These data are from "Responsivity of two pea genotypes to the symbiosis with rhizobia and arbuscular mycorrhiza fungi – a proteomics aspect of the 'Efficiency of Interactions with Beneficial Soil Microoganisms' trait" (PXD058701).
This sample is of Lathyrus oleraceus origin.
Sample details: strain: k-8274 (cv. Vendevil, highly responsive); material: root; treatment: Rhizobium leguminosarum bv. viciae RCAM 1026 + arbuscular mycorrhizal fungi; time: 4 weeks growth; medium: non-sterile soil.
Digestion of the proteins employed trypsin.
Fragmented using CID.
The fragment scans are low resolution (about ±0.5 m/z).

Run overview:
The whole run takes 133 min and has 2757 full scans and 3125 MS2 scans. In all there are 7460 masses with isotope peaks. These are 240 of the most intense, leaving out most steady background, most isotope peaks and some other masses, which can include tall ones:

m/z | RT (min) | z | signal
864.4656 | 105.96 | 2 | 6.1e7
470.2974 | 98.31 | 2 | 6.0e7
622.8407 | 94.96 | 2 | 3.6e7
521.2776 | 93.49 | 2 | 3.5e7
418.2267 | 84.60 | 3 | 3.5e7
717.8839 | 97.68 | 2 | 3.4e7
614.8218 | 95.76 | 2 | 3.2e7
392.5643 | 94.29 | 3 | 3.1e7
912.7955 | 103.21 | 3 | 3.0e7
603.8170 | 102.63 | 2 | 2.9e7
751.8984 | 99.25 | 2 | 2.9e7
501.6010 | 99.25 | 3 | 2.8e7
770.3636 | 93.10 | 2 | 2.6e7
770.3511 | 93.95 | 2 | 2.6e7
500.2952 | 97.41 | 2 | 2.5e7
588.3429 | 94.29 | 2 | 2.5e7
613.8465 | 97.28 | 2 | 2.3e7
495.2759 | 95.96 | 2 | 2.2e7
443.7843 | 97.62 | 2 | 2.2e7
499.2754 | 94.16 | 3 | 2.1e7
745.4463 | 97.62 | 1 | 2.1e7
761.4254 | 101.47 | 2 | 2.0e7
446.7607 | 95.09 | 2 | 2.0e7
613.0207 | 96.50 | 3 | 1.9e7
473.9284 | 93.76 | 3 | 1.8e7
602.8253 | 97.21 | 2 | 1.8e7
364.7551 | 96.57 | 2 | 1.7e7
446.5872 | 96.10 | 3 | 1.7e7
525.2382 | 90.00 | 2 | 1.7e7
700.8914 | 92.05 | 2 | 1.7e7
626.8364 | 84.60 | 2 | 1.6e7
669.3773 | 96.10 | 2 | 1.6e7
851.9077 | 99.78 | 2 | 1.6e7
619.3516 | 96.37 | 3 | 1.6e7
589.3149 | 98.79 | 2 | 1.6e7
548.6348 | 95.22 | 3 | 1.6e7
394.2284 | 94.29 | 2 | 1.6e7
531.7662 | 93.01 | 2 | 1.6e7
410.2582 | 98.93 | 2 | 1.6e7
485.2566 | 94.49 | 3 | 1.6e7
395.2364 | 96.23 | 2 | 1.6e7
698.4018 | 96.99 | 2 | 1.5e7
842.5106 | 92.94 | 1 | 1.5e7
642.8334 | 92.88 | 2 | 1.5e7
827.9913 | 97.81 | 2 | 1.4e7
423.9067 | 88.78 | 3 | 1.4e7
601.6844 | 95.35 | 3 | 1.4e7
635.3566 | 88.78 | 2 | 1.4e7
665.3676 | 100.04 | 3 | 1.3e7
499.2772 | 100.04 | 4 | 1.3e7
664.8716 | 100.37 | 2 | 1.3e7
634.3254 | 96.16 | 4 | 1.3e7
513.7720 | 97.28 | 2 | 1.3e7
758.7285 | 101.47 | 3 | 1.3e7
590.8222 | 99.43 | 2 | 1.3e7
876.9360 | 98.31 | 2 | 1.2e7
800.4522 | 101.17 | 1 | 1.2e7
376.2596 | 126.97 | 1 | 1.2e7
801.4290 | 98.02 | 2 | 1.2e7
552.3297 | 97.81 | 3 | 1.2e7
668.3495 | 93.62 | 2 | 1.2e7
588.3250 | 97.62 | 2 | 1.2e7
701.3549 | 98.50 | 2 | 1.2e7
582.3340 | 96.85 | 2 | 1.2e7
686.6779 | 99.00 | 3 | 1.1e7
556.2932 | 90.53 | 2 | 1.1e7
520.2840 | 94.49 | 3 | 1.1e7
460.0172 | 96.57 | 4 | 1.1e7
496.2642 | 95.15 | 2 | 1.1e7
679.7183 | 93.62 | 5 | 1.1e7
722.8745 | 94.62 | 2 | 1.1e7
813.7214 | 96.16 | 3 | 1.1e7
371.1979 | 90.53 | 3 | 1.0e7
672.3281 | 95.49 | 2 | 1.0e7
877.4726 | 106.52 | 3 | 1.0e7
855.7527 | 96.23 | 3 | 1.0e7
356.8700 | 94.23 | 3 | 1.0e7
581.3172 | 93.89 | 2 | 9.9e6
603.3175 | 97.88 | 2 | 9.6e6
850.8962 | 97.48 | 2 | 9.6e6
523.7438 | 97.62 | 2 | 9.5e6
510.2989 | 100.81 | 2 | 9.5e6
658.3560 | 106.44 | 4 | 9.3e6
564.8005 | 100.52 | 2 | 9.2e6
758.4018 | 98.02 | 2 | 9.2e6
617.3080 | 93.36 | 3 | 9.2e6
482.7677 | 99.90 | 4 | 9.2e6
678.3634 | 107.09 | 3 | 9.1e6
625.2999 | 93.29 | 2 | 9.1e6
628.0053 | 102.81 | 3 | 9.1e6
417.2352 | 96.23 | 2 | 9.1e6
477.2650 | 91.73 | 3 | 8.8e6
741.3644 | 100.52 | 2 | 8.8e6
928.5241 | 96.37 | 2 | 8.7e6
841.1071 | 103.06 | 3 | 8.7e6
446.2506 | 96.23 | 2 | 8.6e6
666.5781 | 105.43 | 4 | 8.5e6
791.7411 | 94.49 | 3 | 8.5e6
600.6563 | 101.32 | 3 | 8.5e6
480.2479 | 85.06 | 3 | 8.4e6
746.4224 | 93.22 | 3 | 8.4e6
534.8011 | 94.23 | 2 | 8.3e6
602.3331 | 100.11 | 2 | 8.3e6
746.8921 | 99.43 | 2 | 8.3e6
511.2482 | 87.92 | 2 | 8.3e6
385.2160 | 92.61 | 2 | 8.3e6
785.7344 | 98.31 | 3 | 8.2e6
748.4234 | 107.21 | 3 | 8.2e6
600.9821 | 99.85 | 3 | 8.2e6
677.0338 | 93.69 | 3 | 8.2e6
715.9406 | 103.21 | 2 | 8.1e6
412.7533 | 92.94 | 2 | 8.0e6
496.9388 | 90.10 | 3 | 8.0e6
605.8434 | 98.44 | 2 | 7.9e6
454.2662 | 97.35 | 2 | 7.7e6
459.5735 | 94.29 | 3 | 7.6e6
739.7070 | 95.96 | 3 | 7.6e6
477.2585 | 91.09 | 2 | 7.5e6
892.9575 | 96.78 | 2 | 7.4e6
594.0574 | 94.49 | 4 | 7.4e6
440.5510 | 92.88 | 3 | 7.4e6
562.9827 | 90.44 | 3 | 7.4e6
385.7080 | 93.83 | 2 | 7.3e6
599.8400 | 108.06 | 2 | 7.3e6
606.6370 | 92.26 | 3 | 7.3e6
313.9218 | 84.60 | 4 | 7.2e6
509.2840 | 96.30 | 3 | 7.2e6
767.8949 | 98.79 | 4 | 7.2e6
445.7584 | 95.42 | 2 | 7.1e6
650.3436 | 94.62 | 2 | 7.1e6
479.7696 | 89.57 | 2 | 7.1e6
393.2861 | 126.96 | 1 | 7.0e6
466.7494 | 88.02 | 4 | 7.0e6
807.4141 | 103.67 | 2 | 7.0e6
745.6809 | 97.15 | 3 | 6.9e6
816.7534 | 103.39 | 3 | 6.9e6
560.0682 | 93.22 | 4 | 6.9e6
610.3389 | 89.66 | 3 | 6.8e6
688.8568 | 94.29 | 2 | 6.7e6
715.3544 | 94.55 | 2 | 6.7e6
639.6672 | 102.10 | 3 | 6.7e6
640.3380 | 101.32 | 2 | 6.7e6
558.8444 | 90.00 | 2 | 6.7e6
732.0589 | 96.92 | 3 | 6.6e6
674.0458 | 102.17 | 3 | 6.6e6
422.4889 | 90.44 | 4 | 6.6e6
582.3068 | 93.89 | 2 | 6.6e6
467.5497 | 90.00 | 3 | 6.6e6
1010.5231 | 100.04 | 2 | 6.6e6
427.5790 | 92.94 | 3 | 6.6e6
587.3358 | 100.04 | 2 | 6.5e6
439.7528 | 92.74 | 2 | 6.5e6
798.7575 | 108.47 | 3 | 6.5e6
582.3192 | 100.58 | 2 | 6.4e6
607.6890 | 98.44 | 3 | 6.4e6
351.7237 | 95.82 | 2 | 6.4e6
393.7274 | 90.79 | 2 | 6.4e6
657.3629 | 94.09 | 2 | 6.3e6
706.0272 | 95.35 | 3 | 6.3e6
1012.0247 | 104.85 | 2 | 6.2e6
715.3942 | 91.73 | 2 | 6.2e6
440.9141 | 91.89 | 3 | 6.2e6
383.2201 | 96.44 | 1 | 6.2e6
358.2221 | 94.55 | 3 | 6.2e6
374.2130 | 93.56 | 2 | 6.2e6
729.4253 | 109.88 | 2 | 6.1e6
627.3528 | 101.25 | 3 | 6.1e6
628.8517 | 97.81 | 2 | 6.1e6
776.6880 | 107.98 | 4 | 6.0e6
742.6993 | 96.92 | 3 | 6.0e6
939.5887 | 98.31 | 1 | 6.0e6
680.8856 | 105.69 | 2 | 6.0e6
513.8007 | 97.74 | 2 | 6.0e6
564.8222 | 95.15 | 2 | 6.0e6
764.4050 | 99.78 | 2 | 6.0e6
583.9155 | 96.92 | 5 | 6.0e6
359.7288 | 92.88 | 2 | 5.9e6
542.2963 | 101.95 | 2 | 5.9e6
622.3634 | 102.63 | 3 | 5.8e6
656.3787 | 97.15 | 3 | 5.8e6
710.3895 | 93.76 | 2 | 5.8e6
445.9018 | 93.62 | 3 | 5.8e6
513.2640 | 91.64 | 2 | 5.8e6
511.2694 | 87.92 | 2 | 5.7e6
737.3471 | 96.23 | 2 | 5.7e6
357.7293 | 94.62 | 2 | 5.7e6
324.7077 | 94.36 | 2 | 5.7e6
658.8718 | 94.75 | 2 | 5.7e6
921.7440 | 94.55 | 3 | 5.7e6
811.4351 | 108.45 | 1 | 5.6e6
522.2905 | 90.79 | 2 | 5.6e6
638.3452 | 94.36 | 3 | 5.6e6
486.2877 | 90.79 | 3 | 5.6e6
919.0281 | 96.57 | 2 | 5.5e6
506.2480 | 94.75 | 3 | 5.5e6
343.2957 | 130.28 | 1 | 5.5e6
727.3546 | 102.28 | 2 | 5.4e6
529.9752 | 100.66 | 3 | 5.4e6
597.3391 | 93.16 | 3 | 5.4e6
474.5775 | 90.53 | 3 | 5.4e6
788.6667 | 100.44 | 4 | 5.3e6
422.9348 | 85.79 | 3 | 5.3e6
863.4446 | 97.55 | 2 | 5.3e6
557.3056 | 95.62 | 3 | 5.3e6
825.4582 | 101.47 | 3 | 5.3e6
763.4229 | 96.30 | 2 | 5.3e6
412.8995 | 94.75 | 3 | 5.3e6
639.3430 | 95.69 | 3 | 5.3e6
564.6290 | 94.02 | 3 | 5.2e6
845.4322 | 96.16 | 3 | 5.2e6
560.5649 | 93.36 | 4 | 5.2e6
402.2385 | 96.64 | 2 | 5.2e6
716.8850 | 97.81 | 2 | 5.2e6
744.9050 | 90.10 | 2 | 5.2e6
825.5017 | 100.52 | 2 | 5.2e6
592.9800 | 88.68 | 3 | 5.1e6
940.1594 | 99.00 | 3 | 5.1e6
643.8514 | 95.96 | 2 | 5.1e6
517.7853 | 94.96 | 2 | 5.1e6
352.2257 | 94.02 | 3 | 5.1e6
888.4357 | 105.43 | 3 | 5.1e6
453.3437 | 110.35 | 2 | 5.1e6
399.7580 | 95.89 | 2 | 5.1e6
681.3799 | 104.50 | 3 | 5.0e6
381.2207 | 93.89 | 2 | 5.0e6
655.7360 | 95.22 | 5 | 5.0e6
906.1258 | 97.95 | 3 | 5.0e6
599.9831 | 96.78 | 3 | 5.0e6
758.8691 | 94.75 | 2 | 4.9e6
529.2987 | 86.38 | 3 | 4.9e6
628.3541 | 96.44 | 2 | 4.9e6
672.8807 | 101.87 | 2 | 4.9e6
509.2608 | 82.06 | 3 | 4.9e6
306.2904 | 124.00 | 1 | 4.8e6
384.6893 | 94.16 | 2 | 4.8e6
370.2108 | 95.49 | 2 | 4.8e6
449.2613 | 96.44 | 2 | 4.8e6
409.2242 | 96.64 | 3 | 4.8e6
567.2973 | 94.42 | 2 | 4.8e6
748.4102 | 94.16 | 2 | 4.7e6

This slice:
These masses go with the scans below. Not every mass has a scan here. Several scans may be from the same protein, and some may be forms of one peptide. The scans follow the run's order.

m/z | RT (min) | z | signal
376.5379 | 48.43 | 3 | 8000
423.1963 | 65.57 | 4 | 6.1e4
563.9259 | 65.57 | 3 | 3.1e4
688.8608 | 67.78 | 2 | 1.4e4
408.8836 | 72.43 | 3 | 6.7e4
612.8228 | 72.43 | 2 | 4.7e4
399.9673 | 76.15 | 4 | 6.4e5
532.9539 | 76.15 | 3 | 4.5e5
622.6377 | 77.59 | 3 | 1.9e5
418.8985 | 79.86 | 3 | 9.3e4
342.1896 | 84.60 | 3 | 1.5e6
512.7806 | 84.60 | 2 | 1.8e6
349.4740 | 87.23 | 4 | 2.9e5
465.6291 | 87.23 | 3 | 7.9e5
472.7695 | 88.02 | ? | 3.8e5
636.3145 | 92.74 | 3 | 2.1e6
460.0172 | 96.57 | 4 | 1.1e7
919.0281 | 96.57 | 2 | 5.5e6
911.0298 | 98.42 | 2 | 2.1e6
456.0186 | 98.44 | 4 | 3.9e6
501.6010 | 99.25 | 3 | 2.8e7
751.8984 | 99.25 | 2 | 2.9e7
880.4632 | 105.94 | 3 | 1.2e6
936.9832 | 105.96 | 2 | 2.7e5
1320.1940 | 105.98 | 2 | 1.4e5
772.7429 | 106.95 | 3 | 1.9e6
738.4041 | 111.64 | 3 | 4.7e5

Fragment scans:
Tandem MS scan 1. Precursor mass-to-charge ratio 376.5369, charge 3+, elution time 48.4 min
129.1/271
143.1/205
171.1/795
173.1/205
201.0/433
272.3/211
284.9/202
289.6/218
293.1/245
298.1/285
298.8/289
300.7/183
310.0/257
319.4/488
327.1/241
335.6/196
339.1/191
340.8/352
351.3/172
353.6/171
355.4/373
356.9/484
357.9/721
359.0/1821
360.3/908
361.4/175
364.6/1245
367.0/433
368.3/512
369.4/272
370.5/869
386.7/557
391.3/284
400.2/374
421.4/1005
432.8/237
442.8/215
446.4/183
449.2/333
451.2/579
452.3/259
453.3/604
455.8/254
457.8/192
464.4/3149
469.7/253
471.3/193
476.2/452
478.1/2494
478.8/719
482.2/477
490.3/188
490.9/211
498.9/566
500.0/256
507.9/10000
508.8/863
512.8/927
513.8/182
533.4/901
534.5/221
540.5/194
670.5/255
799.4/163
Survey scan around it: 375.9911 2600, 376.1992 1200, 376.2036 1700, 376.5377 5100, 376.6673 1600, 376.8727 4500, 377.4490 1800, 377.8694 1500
Putative IDs: not identified

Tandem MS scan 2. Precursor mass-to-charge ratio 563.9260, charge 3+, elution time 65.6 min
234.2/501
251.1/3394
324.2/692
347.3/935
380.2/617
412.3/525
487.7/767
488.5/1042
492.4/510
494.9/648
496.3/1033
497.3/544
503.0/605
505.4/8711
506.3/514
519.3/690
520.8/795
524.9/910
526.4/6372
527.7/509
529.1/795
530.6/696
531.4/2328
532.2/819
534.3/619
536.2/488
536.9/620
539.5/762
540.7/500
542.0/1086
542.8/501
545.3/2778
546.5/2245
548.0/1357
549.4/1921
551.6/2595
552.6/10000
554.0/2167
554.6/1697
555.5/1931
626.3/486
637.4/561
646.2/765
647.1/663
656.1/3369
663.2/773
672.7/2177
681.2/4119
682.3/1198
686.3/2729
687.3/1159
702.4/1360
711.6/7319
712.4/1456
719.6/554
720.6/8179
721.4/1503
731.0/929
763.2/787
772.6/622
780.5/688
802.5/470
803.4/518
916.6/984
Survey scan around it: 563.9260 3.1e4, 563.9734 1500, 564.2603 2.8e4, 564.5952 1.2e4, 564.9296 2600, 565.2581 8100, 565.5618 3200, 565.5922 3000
Putative IDs: {"LHEGEDWHHSDTVK": "99%"}
Protein: Bet v I/Major latex protein domain-containing protein (KIW84_044650, A0A9D4XIB7)
Explained peaks:
b2 251.1
y3 347.3
b3 380.2
y7^2 412.3
y8-H2O^2 496.3
y8^2 505.4
y13^3 526.4
y5 549.4
y11^2 656.1
b11^2 672.7
b6 681.2
b6 iso1 682.3
y6 686.3
y6 iso1 687.3
y12^2 720.6

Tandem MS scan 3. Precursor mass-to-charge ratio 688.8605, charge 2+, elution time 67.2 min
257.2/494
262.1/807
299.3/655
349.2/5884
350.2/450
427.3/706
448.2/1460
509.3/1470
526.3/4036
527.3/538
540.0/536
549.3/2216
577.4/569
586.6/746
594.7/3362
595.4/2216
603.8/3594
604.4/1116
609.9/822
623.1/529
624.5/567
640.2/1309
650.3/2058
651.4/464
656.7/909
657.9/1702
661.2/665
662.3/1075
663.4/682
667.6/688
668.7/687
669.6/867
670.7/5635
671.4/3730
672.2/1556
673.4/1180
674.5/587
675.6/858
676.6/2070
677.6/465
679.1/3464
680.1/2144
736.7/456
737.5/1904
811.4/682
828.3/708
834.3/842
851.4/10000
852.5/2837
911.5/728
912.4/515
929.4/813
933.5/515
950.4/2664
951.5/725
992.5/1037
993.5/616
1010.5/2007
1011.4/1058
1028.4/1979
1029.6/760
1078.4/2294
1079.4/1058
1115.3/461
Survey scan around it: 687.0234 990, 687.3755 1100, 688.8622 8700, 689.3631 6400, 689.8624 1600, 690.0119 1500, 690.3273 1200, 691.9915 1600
Putative IDs: {"AVQQVNSTTVSSR": "99%"}
Protein: Coatomer subunit beta (KIW84_076892, A0A9D4VXQ5)
Explained peaks:
y2 262.1
y3 349.2
y3 iso1 350.2
b4 427.3
y4 448.2
b5-NH3 509.3
b5 526.3
b5 iso1 527.3
y5 549.3
y11-H2O^2 594.7
y11^2 603.8
b6 640.2
y6 650.3
y6 iso1 651.4
b8-NH3 811.4
b8 828.3
y8-NH3 834.3
y8 851.4
y8 iso1 852.5
b9-H2O 911.5
b9 929.4
y9-NH3 933.5
y9 950.4
y9 iso1 951.5
b10-H2O 1010.5
b10 1028.4
b10 iso1 1029.6
y10 1078.4
y10 iso1 1079.4

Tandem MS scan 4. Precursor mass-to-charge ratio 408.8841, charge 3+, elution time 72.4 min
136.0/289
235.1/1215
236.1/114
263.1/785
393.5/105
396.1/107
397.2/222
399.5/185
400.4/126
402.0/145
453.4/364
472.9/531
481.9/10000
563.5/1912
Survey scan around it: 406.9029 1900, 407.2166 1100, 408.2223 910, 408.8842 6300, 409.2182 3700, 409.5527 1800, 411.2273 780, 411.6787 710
Putative IDs: {"VYGPTYGSPKR": "90%"}
Protein: glutathione transferase (KIW84_055426, A0A9D5AFS8)
Explained peaks:
Y immonium 136.0
a2 235.1
b2 263.1
y9-H2O^2 472.9
y9^2 481.9
y10^2 563.5

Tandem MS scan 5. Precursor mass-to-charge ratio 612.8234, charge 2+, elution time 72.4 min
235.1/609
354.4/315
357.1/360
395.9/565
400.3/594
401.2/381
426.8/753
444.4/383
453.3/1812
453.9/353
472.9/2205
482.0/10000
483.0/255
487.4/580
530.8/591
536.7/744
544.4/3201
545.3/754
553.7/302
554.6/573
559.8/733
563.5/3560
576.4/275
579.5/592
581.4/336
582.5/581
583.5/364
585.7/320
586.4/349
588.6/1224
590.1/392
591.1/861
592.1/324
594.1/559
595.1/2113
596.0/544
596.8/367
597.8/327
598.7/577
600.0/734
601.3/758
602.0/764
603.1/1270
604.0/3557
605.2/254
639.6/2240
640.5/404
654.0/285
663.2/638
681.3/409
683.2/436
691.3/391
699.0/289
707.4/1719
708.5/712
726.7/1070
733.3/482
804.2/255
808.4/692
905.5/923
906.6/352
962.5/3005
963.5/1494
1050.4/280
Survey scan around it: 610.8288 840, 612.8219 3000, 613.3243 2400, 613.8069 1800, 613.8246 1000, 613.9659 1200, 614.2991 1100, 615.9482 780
Putative IDs: {"VYGPTYGSPKR": "99%"}
Protein: glutathione transferase (KIW84_055426, A0A9D5AFS8)
Explained peaks:
a2 235.1
y3 400.3
y8^2 453.3
y9-H2O^2 472.9
y9^2 482.0
y4 487.4
y5 544.4
y5 iso1 545.3
y10^2 563.5
precursor-H2O^2 604.0
b6-H2O 663.2
b6 681.3
y6 707.4
y6 iso1 708.5
y7 808.4
y8 905.5
y8 iso1 906.6
y9 962.5
y9 iso1 963.5
b10 1050.4

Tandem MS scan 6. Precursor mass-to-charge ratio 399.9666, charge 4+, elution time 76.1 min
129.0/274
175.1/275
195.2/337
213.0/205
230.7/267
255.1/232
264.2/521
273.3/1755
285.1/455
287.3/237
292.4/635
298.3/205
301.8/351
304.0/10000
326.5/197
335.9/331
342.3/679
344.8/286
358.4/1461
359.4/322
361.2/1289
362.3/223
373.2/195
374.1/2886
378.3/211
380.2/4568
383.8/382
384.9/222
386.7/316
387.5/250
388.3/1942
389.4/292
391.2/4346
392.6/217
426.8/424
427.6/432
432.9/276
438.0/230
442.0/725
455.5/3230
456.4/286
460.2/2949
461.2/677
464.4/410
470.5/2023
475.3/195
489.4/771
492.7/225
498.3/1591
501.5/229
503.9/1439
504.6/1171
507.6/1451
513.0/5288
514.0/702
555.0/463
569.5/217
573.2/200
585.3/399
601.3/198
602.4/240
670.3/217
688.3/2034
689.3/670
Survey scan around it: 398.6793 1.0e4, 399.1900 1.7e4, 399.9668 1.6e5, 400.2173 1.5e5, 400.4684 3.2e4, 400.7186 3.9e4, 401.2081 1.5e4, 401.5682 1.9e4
Putative IDs: {"STRDIDGHLLKGER": "99%"}
Protein: Bet v I/Major latex protein domain-containing protein (KIW84_044650, A0A9D4XIB7)
Explained peaks:
y1 175.1
y2 304.0
y6^2 358.4
y3 361.2
y3 iso1 362.3
y10^3 380.2
y7^2 426.8
y8^2 455.5
b4 460.2
b4 iso1 461.2
y12^3 470.5
b9^2 498.3
y9-H2O^2 or y13^3 503.9
y9^2 513.0
b5 573.2
y5-NH3 585.3
y5 602.4
b6-H2O 670.3
b6 688.3
b6 iso1 689.3

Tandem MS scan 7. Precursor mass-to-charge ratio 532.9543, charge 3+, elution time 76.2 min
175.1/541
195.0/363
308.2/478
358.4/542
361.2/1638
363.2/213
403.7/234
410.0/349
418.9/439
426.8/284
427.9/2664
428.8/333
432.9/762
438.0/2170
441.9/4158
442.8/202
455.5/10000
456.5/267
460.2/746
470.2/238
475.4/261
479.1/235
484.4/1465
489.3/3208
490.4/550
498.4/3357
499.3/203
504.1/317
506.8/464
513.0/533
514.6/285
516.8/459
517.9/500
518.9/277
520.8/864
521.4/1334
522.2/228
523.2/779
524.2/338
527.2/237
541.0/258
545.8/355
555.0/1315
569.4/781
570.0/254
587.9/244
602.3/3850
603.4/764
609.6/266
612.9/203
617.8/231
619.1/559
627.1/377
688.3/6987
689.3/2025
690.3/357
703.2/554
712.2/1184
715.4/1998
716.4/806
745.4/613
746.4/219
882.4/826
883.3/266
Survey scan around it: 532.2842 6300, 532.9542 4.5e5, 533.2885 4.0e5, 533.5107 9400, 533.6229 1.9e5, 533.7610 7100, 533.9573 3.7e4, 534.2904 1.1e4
Same neutral mass as scan 6, in a different charge state and at about the same time. The peaks in common include that scan's b4, b6, b9^2, y1, y3, y5, y7^2 and y8^2.
Putative IDs: {"STRDIDGHLLKGER": "99%"}
Protein: Bet v I/Major latex protein domain-containing protein (KIW84_044650, A0A9D4XIB7)
Explained peaks:
y1 175.1
y3 361.2
y7^2 426.8
b8^2 441.9
y8^2 455.5
b4 460.2
y4 489.3
y4 iso1 490.4
b9^2 498.4
b10^2 555.0
y10^2 569.4
y5 602.3
y5 iso1 603.4
b6 688.3
b6 iso1 689.3
b13^2 712.2
y6 715.4
y6 iso1 716.4
b7 745.4
b8 882.4
b8 iso1 883.3

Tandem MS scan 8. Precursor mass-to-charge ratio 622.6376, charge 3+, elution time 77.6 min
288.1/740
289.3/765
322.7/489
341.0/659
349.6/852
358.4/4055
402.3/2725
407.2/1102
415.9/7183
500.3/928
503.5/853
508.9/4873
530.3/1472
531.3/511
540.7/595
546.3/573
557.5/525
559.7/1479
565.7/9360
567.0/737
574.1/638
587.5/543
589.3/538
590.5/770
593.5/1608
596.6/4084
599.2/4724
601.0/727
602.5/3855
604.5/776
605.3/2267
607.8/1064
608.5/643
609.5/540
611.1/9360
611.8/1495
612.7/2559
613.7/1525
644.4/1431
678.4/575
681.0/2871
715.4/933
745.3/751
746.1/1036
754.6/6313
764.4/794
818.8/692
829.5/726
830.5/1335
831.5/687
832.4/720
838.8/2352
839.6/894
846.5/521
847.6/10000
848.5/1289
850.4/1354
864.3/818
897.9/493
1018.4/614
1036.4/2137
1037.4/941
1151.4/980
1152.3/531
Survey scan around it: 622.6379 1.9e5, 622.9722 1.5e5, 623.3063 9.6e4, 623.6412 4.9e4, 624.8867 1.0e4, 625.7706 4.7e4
Putative IDs: {"ATGEFTKDADDANKLNR": "99%"}
Protein: Coatomer subunit beta (KIW84_076892, A0A9D4VXQ5)
Explained peaks:
y2 289.3
y5^2 322.7
y6^2 358.4
y3 402.3
y7^2 415.9
y13^3 503.5
y9^2 508.9
y4 530.3
y4 iso1 531.3
b6-H2O 589.3
y16^3 599.2
y5 644.4
y12^2 681.0
y6 715.4
y13-H2O^2 745.3
y13^2 754.6
y14^2 818.8
y7 830.5
y7 iso1 831.5
b8-H2O 832.4
b16^2 846.5
y15^2 847.6
b8 850.4
y16^2 897.9
b10-H2O 1018.4
b10 1036.4
b10 iso1 1037.4
b11 1151.4
b11 iso1 1152.3

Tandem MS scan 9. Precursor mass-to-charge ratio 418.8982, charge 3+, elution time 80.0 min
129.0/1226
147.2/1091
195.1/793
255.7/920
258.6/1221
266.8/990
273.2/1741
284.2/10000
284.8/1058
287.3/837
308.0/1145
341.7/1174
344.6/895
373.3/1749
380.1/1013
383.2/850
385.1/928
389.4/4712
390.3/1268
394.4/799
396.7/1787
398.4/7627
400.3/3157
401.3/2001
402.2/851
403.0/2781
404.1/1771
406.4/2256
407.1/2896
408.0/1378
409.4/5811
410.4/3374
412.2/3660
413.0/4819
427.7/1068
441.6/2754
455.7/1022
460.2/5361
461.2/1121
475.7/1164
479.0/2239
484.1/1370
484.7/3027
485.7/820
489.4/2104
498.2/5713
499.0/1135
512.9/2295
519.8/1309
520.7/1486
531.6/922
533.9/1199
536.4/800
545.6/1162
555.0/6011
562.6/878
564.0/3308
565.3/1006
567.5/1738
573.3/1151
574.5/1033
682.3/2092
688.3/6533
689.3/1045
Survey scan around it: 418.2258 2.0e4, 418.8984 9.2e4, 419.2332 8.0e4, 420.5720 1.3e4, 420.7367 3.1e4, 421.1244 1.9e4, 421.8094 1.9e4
Relative to scan 6, the neutral mass is about 342.16 Da lighter. Recurring here: scan 6's b4, b5, b6 and b9^2. Shifted by that mass, divided by the ion's charge: scan 6's y8^2 to 284.2 (y5^2 here), y9^2 to 341.7 (y6^2 here).
Putative IDs: {"STRDIDGHLLK": "99%"}
Protein: Bet v I/Major latex protein domain-containing protein (KIW84_044650, A0A9D4XIB7)
Explained peaks:
y1 147.2
y5^2 284.2
b5^2 287.3
y6^2 341.7
b6^2 344.6
y3 or b7^2 373.3
y7^2 398.4
precursor-H2O^3 413.0
b8^2 441.6
y8^2 455.7
b4 460.2
b4 iso1 461.2
b9^2 498.2
y9^2 533.9
b10^2 555.0
y5 567.5
b5 573.3
y6 682.3
b6 688.3
b6 iso1 689.3

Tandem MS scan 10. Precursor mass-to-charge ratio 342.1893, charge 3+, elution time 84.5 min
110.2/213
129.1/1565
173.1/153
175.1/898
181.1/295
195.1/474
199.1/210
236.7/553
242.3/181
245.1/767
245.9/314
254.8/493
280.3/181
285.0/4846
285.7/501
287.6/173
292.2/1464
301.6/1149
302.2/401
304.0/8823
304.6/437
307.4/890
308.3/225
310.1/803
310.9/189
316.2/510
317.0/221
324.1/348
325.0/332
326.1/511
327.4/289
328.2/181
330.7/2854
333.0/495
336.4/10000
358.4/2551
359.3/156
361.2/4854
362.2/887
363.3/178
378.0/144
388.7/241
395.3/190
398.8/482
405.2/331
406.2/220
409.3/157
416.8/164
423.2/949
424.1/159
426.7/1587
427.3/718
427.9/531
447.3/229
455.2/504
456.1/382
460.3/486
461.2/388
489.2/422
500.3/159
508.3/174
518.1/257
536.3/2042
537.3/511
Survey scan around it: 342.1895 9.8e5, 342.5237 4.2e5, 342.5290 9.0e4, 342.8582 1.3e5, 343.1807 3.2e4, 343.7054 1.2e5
Against scan 6, the neutral mass is about 572.29 Da lighter. Shared peaks include scan 6's y1, y3, y6^2, y7^2 and y8^2.
Putative IDs: {"DGHLLKGER": "99%"}
Protein: Bet v I/Major latex protein domain-containing protein (KIW84_044650, A0A9D4XIB7)
Explained peaks:
y1 175.1
y4^2 245.1
y7^3 285.0
y5^2 301.6
y8^3 or y2 304.0
b3 310.1
precursor-H2O^3 336.4
y6^2 358.4
y3 361.2
y3 iso1 362.2
b4-H2O 405.2
b4 423.2
b4 iso1 424.1
y7^2 426.7
y8^2 455.2
y4 489.2
b5 536.3
b5 iso1 537.3

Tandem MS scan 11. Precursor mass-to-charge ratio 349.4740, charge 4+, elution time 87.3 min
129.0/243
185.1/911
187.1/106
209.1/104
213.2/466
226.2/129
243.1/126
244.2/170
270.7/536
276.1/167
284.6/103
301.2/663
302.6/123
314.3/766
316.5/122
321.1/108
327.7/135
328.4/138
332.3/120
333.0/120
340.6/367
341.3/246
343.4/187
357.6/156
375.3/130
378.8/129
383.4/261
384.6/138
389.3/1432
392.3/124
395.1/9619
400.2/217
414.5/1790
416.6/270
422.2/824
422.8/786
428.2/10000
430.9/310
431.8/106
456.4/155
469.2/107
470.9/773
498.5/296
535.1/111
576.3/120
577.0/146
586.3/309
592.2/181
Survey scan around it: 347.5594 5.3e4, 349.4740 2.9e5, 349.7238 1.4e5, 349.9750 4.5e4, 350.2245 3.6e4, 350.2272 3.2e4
Putative IDs: {"LVNKLLKGEVGPK": "98%"}
Protein: Aconitate hydratase (KIW84_057354, A0A9D5ANQ8)
Explained peaks:
y1-H2O 129.0
a2 185.1
b2 213.2
y3 301.2
b6^2 341.3
y11-NH3^3 or y11-H2O^3 389.3
y11^3 395.1
y4 400.2
y8^2 414.5
y12^3 428.2
y9^2 470.9
b9^2 498.5
y6 586.3

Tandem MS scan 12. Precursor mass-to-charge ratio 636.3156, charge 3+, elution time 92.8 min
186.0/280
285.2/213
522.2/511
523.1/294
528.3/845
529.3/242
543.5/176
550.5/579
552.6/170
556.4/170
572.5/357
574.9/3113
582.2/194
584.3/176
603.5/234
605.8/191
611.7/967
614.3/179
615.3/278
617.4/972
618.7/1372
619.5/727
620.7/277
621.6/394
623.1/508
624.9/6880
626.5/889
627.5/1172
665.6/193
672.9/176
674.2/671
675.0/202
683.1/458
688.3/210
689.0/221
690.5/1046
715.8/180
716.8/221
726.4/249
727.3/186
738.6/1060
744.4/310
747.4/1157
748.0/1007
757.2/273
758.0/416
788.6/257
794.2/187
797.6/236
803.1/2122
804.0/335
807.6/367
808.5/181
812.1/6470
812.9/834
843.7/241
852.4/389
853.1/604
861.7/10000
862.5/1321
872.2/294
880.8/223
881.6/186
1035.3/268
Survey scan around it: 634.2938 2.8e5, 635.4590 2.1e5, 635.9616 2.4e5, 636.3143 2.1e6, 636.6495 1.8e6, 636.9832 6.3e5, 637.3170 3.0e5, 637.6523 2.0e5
Putative IDs: {"GQVEEQHGGIKTDSFFK": "99%"}
Protein: Monodehydroascorbate reductase (Q40977)
Explained peaks:
b2 186.0
b3 285.2
y4 528.3
y4 iso1 529.3
y10^2 550.5
y15^3 574.9
y16^3 617.4
y11^2 618.7
y12^2 683.1
b13^2 690.5
y6-H2O 726.4
y13-H2O^2 738.6
y6 744.4
y13^2 747.4
y14-H2O^2 803.1
b15^2 807.6
y14^2 812.1
y15^2 861.7
b10 1035.3

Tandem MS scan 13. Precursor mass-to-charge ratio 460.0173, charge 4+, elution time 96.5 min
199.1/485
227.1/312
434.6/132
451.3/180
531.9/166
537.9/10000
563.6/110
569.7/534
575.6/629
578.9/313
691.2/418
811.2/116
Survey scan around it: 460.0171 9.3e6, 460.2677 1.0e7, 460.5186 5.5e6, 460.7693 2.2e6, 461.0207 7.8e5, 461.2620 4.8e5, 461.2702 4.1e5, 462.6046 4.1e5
Putative IDs: {"LITELGIKTPADKFYK": "90%"}
Protein: Bet v I/Major latex protein domain-containing protein (KIW84_044650, A0A9D4XIB7)
Explained peaks:
a2 199.1
b2 227.1
y14^3 537.9
y15^3 575.6

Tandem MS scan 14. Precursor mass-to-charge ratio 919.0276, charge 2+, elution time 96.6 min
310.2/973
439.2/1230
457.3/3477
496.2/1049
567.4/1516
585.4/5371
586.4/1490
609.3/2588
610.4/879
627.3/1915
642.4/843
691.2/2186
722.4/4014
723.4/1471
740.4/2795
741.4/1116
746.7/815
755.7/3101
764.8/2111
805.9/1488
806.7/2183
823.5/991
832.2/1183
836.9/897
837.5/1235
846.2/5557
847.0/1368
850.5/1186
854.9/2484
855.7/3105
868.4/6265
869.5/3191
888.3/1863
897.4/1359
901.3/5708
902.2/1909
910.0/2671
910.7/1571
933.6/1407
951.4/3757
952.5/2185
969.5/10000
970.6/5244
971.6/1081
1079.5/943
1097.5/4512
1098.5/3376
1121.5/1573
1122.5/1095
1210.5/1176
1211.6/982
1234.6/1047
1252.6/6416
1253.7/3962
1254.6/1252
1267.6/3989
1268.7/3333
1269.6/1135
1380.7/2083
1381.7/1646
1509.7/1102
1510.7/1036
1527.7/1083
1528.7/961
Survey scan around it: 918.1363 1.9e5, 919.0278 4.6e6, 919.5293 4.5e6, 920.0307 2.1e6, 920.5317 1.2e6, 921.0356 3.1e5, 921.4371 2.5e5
Putative IDs: {"LITELGIKTPADKFYK": "99%"}
Protein: Bet v I/Major latex protein domain-containing protein (KIW84_044650, A0A9D4XIB7)
Explained peaks:
y2 or b3-H2O 310.2
b4-H2O or y3-H2O 439.2
y3 or b4 457.3
y4-H2O 567.4
y4 585.4
y4 iso1 586.4
b6-H2O 609.3
b6-H2O iso1 610.4
b6 627.3
y12^2 or b13^2 691.2
b7-H2O 722.4
b7-H2O iso1 723.4
b7 740.4
b7 iso1 741.4
y13^2 755.7
y14^2 805.9
b15^2 846.2
b8-H2O or y7-H2O 850.5
y7 or b8 868.4
precursor-H2O^2 910.0
y8 969.5
y8 iso1 970.6
y9-H2O 1079.5
y9 1097.5
y9 iso1 1098.5
y10 1210.5
y10 iso1 1211.6
b12-H2O 1234.6
b12 1252.6
b12 iso1 1253.7
y11 1267.6
y11 iso1 1268.7
y12 or b13 1380.7
y13 1509.7
y13 iso1 1510.7
b14 1527.7
b14 iso1 1528.7

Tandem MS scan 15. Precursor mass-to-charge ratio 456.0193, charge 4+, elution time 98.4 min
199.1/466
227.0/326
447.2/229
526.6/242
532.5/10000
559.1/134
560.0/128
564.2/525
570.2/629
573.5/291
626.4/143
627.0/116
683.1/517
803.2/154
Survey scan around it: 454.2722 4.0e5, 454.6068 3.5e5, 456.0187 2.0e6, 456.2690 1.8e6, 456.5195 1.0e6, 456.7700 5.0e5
Putative IDs: {"LITELGIKTPADKFFK": "75%", "IITELGIKTPADKFFK": "15%"}
Protein: a variant or close relative of Bet v I/Major latex protein domain-containing protein (KIW84_044650, A0A9D4XIB7)
Explained peaks for the leading candidate:
a2 199.1
b2 227.0
y14^3 532.5
b5 570.2
y12^2 683.1

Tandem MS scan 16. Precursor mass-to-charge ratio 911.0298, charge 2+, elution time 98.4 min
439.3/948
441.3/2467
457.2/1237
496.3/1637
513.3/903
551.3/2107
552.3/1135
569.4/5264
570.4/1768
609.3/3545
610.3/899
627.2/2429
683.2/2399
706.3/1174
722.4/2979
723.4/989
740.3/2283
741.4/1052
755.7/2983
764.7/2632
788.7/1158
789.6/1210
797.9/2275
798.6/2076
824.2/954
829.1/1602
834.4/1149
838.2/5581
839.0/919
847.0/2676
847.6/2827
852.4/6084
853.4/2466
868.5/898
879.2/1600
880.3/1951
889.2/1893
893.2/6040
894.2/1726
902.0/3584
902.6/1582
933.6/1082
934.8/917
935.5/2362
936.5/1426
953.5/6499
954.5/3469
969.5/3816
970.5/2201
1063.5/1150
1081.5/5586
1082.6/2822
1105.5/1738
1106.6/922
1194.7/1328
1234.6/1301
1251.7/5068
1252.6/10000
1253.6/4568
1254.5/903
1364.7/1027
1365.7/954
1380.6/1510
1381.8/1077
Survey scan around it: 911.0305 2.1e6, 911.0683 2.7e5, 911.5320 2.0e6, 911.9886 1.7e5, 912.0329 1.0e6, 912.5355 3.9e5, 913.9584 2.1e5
Putative IDs: {"LITELGIKTPADKFFK": "85%", "IITELGIKTPADKFFK": "15%"}
Protein: a variant or close relative of Bet v I/Major latex protein domain-containing protein (KIW84_044650, A0A9D4XIB7)
Explained peaks for the leading candidate:
b4-H2O 439.3
y3 441.3
b4 457.2
y4-H2O 551.3
y4 569.4
b6-H2O 609.3
b6-H2O iso1 610.3
b6 627.2
b7-H2O 722.4
b7-H2O iso1 723.4
b7 740.3
b7 iso1 741.4
y14^2 797.9
y7-H2O 834.4
b15^2 838.2
y7 852.4
y7 iso1 853.4
b8 868.5
precursor-H2O^2 902.0
y8-H2O 935.5
y8-H2O iso1 936.5
y8 953.5
y8 iso1 954.5
b9 969.5
b9 iso1 970.5
y9-H2O 1063.5
y9 1081.5
y9 iso1 1082.6
y10 1194.7
b12-H2O or y11-NH3 1234.6
y11 1251.7
b12 1252.6
b12 iso1 1253.6
y12 1364.7
y12 iso1 1365.7
b13 1380.6
b13 iso1 1381.8

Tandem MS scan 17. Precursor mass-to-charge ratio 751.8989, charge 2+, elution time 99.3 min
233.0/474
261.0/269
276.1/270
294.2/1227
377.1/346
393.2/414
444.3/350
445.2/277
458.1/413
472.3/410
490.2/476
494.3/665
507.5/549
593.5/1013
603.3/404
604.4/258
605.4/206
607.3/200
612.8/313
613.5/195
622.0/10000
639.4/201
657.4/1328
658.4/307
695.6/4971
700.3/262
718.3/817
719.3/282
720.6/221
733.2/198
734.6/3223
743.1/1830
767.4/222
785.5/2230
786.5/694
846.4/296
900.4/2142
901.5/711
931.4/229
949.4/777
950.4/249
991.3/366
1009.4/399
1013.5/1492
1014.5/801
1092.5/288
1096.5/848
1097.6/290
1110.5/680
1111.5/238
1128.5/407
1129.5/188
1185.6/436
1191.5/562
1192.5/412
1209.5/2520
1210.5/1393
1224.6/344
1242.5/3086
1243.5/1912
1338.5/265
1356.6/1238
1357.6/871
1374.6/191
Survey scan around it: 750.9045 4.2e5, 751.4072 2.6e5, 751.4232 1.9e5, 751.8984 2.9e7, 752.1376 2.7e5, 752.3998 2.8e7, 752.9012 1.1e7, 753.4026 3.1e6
Putative IDs: {"LFGGDIDKYTVFK": "99%"}
Protein: a variant or close relative of Bet v I/Major latex protein domain-containing protein (KIW84_044650, A0A9D4XIB7)
Explained peaks:
a2 233.0
b2 261.0
y2-H2O 276.1
y2 294.2
y3 393.2
b5-H2O 472.3
b5 490.2
y4 494.3
y10^2 593.5
b6 603.3
y11^2 622.0
y5 657.4
y5 iso1 658.4
y12^2 695.6
b7-H2O 700.3
b7 718.3
b7 iso1 719.3
precursor-H2O^2 743.1
y6-H2O 767.4
y6 785.5
y6 iso1 786.5
b8 846.4
y7 900.4
y7 iso1 901.5
b9-H2O 991.3
b9 1009.4
y8 1013.5
y8 iso1 1014.5
b10-H2O 1092.5
y9 1128.5
y9 iso1 1129.5
y10 1185.6
b11-H2O 1191.5
b11 1209.5
b11 iso1 1210.5
y11-H2O 1224.6
y11 1242.5
y11 iso1 1243.5
b12 1356.6
b12 iso1 1357.6

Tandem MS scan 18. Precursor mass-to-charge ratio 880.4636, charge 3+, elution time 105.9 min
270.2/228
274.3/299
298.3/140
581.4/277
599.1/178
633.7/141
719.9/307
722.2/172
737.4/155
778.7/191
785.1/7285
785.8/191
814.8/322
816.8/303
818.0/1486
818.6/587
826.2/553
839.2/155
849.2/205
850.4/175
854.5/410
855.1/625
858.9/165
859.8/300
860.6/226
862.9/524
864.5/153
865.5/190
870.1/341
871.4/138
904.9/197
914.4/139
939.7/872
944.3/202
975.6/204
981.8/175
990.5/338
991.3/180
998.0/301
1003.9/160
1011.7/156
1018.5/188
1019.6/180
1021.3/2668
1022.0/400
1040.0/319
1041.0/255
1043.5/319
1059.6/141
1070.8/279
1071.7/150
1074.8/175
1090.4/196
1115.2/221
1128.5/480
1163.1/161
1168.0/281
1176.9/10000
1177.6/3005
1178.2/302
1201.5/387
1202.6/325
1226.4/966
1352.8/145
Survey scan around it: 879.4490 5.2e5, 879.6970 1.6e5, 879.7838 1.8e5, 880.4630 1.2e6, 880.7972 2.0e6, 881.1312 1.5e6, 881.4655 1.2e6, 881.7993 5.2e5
Putative IDs: {"TSVPDVYAVGDVATFPLKLYNDVR": "90%"}
Protein: Monodehydroascorbate reductase (Q40977)
Explained peaks:
b3-H2O 270.2
y2 274.3
b6-H2O 581.4
y21^3 785.1
y22^3 818.0
y14^2 826.2
y15^2 854.5
y17^2 939.7
y18^2 1021.3
y19^2 1070.8
y21^2 1176.9
y22^2 1226.4

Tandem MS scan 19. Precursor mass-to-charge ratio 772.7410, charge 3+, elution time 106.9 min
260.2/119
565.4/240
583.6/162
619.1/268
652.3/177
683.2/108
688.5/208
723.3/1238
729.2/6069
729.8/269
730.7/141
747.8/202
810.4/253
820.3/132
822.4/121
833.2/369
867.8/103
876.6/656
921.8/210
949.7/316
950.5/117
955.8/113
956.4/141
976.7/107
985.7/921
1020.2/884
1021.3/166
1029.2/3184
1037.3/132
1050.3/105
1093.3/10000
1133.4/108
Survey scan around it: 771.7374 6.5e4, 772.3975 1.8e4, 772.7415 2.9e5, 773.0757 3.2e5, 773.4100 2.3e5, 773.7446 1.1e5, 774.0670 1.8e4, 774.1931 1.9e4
Putative IDs: {"AKPAVEDVNQLAEEGLSFASKI": "99%"}
Protein: Monodehydroascorbate reductase (Q40977)
Explained peaks:
y2 260.2
y5 565.4
b12^2 619.1
y6 652.3
b21-H2O^3 723.3
b21^3 729.2
b14^2 747.8
b8 810.4
b16^2 833.2
b17^2 876.6
b19^2 985.7
b20-H2O^2 1020.2
b20^2 1029.2
b21^2 1093.3

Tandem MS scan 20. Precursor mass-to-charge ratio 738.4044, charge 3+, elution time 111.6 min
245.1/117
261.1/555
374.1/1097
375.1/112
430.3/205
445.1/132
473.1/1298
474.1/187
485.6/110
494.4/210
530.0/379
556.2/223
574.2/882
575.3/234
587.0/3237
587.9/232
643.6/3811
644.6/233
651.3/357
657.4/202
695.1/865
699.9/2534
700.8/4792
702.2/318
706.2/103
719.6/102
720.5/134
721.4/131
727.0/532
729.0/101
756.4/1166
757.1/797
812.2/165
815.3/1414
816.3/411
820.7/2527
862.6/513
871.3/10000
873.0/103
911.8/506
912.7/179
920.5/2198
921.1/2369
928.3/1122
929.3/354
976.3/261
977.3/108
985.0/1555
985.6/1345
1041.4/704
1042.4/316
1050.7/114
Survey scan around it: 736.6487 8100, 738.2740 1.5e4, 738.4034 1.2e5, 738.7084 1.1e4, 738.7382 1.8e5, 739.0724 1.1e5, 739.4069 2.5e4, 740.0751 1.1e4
Putative IDs: {"[+42.0106]-AMEVTQILLNAQAVDASLRK": "99%"}
Protein: Importin subunit beta-1 (KIW84_070679, A0A9D4ZUS0)
Explained peaks:
b3 374.1
b3 iso1 375.1
y8^2 430.3
b4 473.1
b4 iso1 474.1
y9^2 494.4
y10^2 530.0
y5 574.2
y5 iso1 575.3
y11^2 587.0
y12^2 643.6
y13^2 699.9
y19^3 700.8
b6 702.2
y14^2 756.4
b7 815.3
b7 iso1 816.3
y15^2 or b15^2 820.7
y16^2 871.3
y17^2 920.5
b8 928.3
b8 iso1 929.3
y18^2 985.0

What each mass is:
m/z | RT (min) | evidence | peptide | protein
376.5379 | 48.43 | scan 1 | unassigned | -
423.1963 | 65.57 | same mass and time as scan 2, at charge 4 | LHEGEDWHHSDTVK | Bet v I/Major latex protein domain-containing protein (A0A9D4XIB7)
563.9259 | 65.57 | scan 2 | LHEGEDWHHSDTVK | Bet v I/Major latex protein domain-containing protein (A0A9D4XIB7)
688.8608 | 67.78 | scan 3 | AVQQVNSTTVSSR | Coatomer subunit beta (A0A9D4VXQ5)
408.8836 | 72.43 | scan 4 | VYGPTYGSPKR | glutathione transferase (A0A9D5AFS8)
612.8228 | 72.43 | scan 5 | VYGPTYGSPKR | glutathione transferase (A0A9D5AFS8)
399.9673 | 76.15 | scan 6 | STRDIDGHLLKGER | Bet v I/Major latex protein domain-containing protein (A0A9D4XIB7)
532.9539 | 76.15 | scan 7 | STRDIDGHLLKGER | Bet v I/Major latex protein domain-containing protein (A0A9D4XIB7)
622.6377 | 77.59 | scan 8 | ATGEFTKDADDANKLNR | Coatomer subunit beta (A0A9D4VXQ5)
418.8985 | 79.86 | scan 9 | STRDIDGHLLK | Bet v I/Major latex protein domain-containing protein (A0A9D4XIB7)
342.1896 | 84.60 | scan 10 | DGHLLKGER | Bet v I/Major latex protein domain-containing protein (A0A9D4XIB7)
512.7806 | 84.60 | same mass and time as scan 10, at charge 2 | DGHLLKGER | Bet v I/Major latex protein domain-containing protein (A0A9D4XIB7)
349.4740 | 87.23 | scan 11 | LVNKLLKGEVGPK | Aconitate hydratase (A0A9D5ANQ8)
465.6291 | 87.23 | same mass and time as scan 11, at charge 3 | LVNKLLKGEVGPK | Aconitate hydratase (A0A9D5ANQ8)
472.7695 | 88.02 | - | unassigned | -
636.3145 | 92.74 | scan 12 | GQVEEQHGGIKTDSFFK | Monodehydroascorbate reductase (Q40977)
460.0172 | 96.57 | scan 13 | LITELGIKTPADKFYK | Bet v I/Major latex protein domain-containing protein (A0A9D4XIB7)
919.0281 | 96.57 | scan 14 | LITELGIKTPADKFYK | Bet v I/Major latex protein domain-containing protein (A0A9D4XIB7)
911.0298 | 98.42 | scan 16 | LITELGIKTPADKFFK | a variant or close relative of Bet v I/Major latex protein domain-containing protein (A0A9D4XIB7)
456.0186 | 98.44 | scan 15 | LITELGIKTPADKFFK (I or L uncertain) | a variant or close relative of Bet v I/Major latex protein domain-containing protein (A0A9D4XIB7)
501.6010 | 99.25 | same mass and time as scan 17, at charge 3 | LFGGDIDKYTVFK | a variant or close relative of Bet v I/Major latex protein domain-containing protein (A0A9D4XIB7)
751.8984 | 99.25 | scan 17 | LFGGDIDKYTVFK | a variant or close relative of Bet v I/Major latex protein domain-containing protein (A0A9D4XIB7)
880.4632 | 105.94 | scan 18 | TSVPDVYAVGDVATFPLKLYNDVR | Monodehydroascorbate reductase (Q40977)
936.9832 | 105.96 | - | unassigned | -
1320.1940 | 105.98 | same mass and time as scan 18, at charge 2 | TSVPDVYAVGDVATFPLKLYNDVR | Monodehydroascorbate reductase (Q40977)
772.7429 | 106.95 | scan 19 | AKPAVEDVNQLAEEGLSFASKI | Monodehydroascorbate reductase (Q40977)
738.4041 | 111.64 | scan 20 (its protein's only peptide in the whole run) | [+42.0106]-AMEVTQILLNAQAVDASLRK | Importin subunit beta-1 (A0A9D4ZUS0) (rests on one peptide)

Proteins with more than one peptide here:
- Scans 2, 6, 7, 9, 10, 13, 14, 15, 16 and 17: 7 peptides of Bet v I/Major latex protein domain-containing protein (KIW84_044650, A0A9D4XIB7) or of its close relatives.
- Scans 3 and 8: 2 peptides of Coatomer subunit beta (KIW84_076892, A0A9D4VXQ5). These scans cover residues 498-510 and 701-717 of its 950 residues.
- Scans 12, 18 and 19: 3 peptides of Monodehydroascorbate reductase (Q40977). These scans cover residues 269-309 and 412-433 of its 433 residues.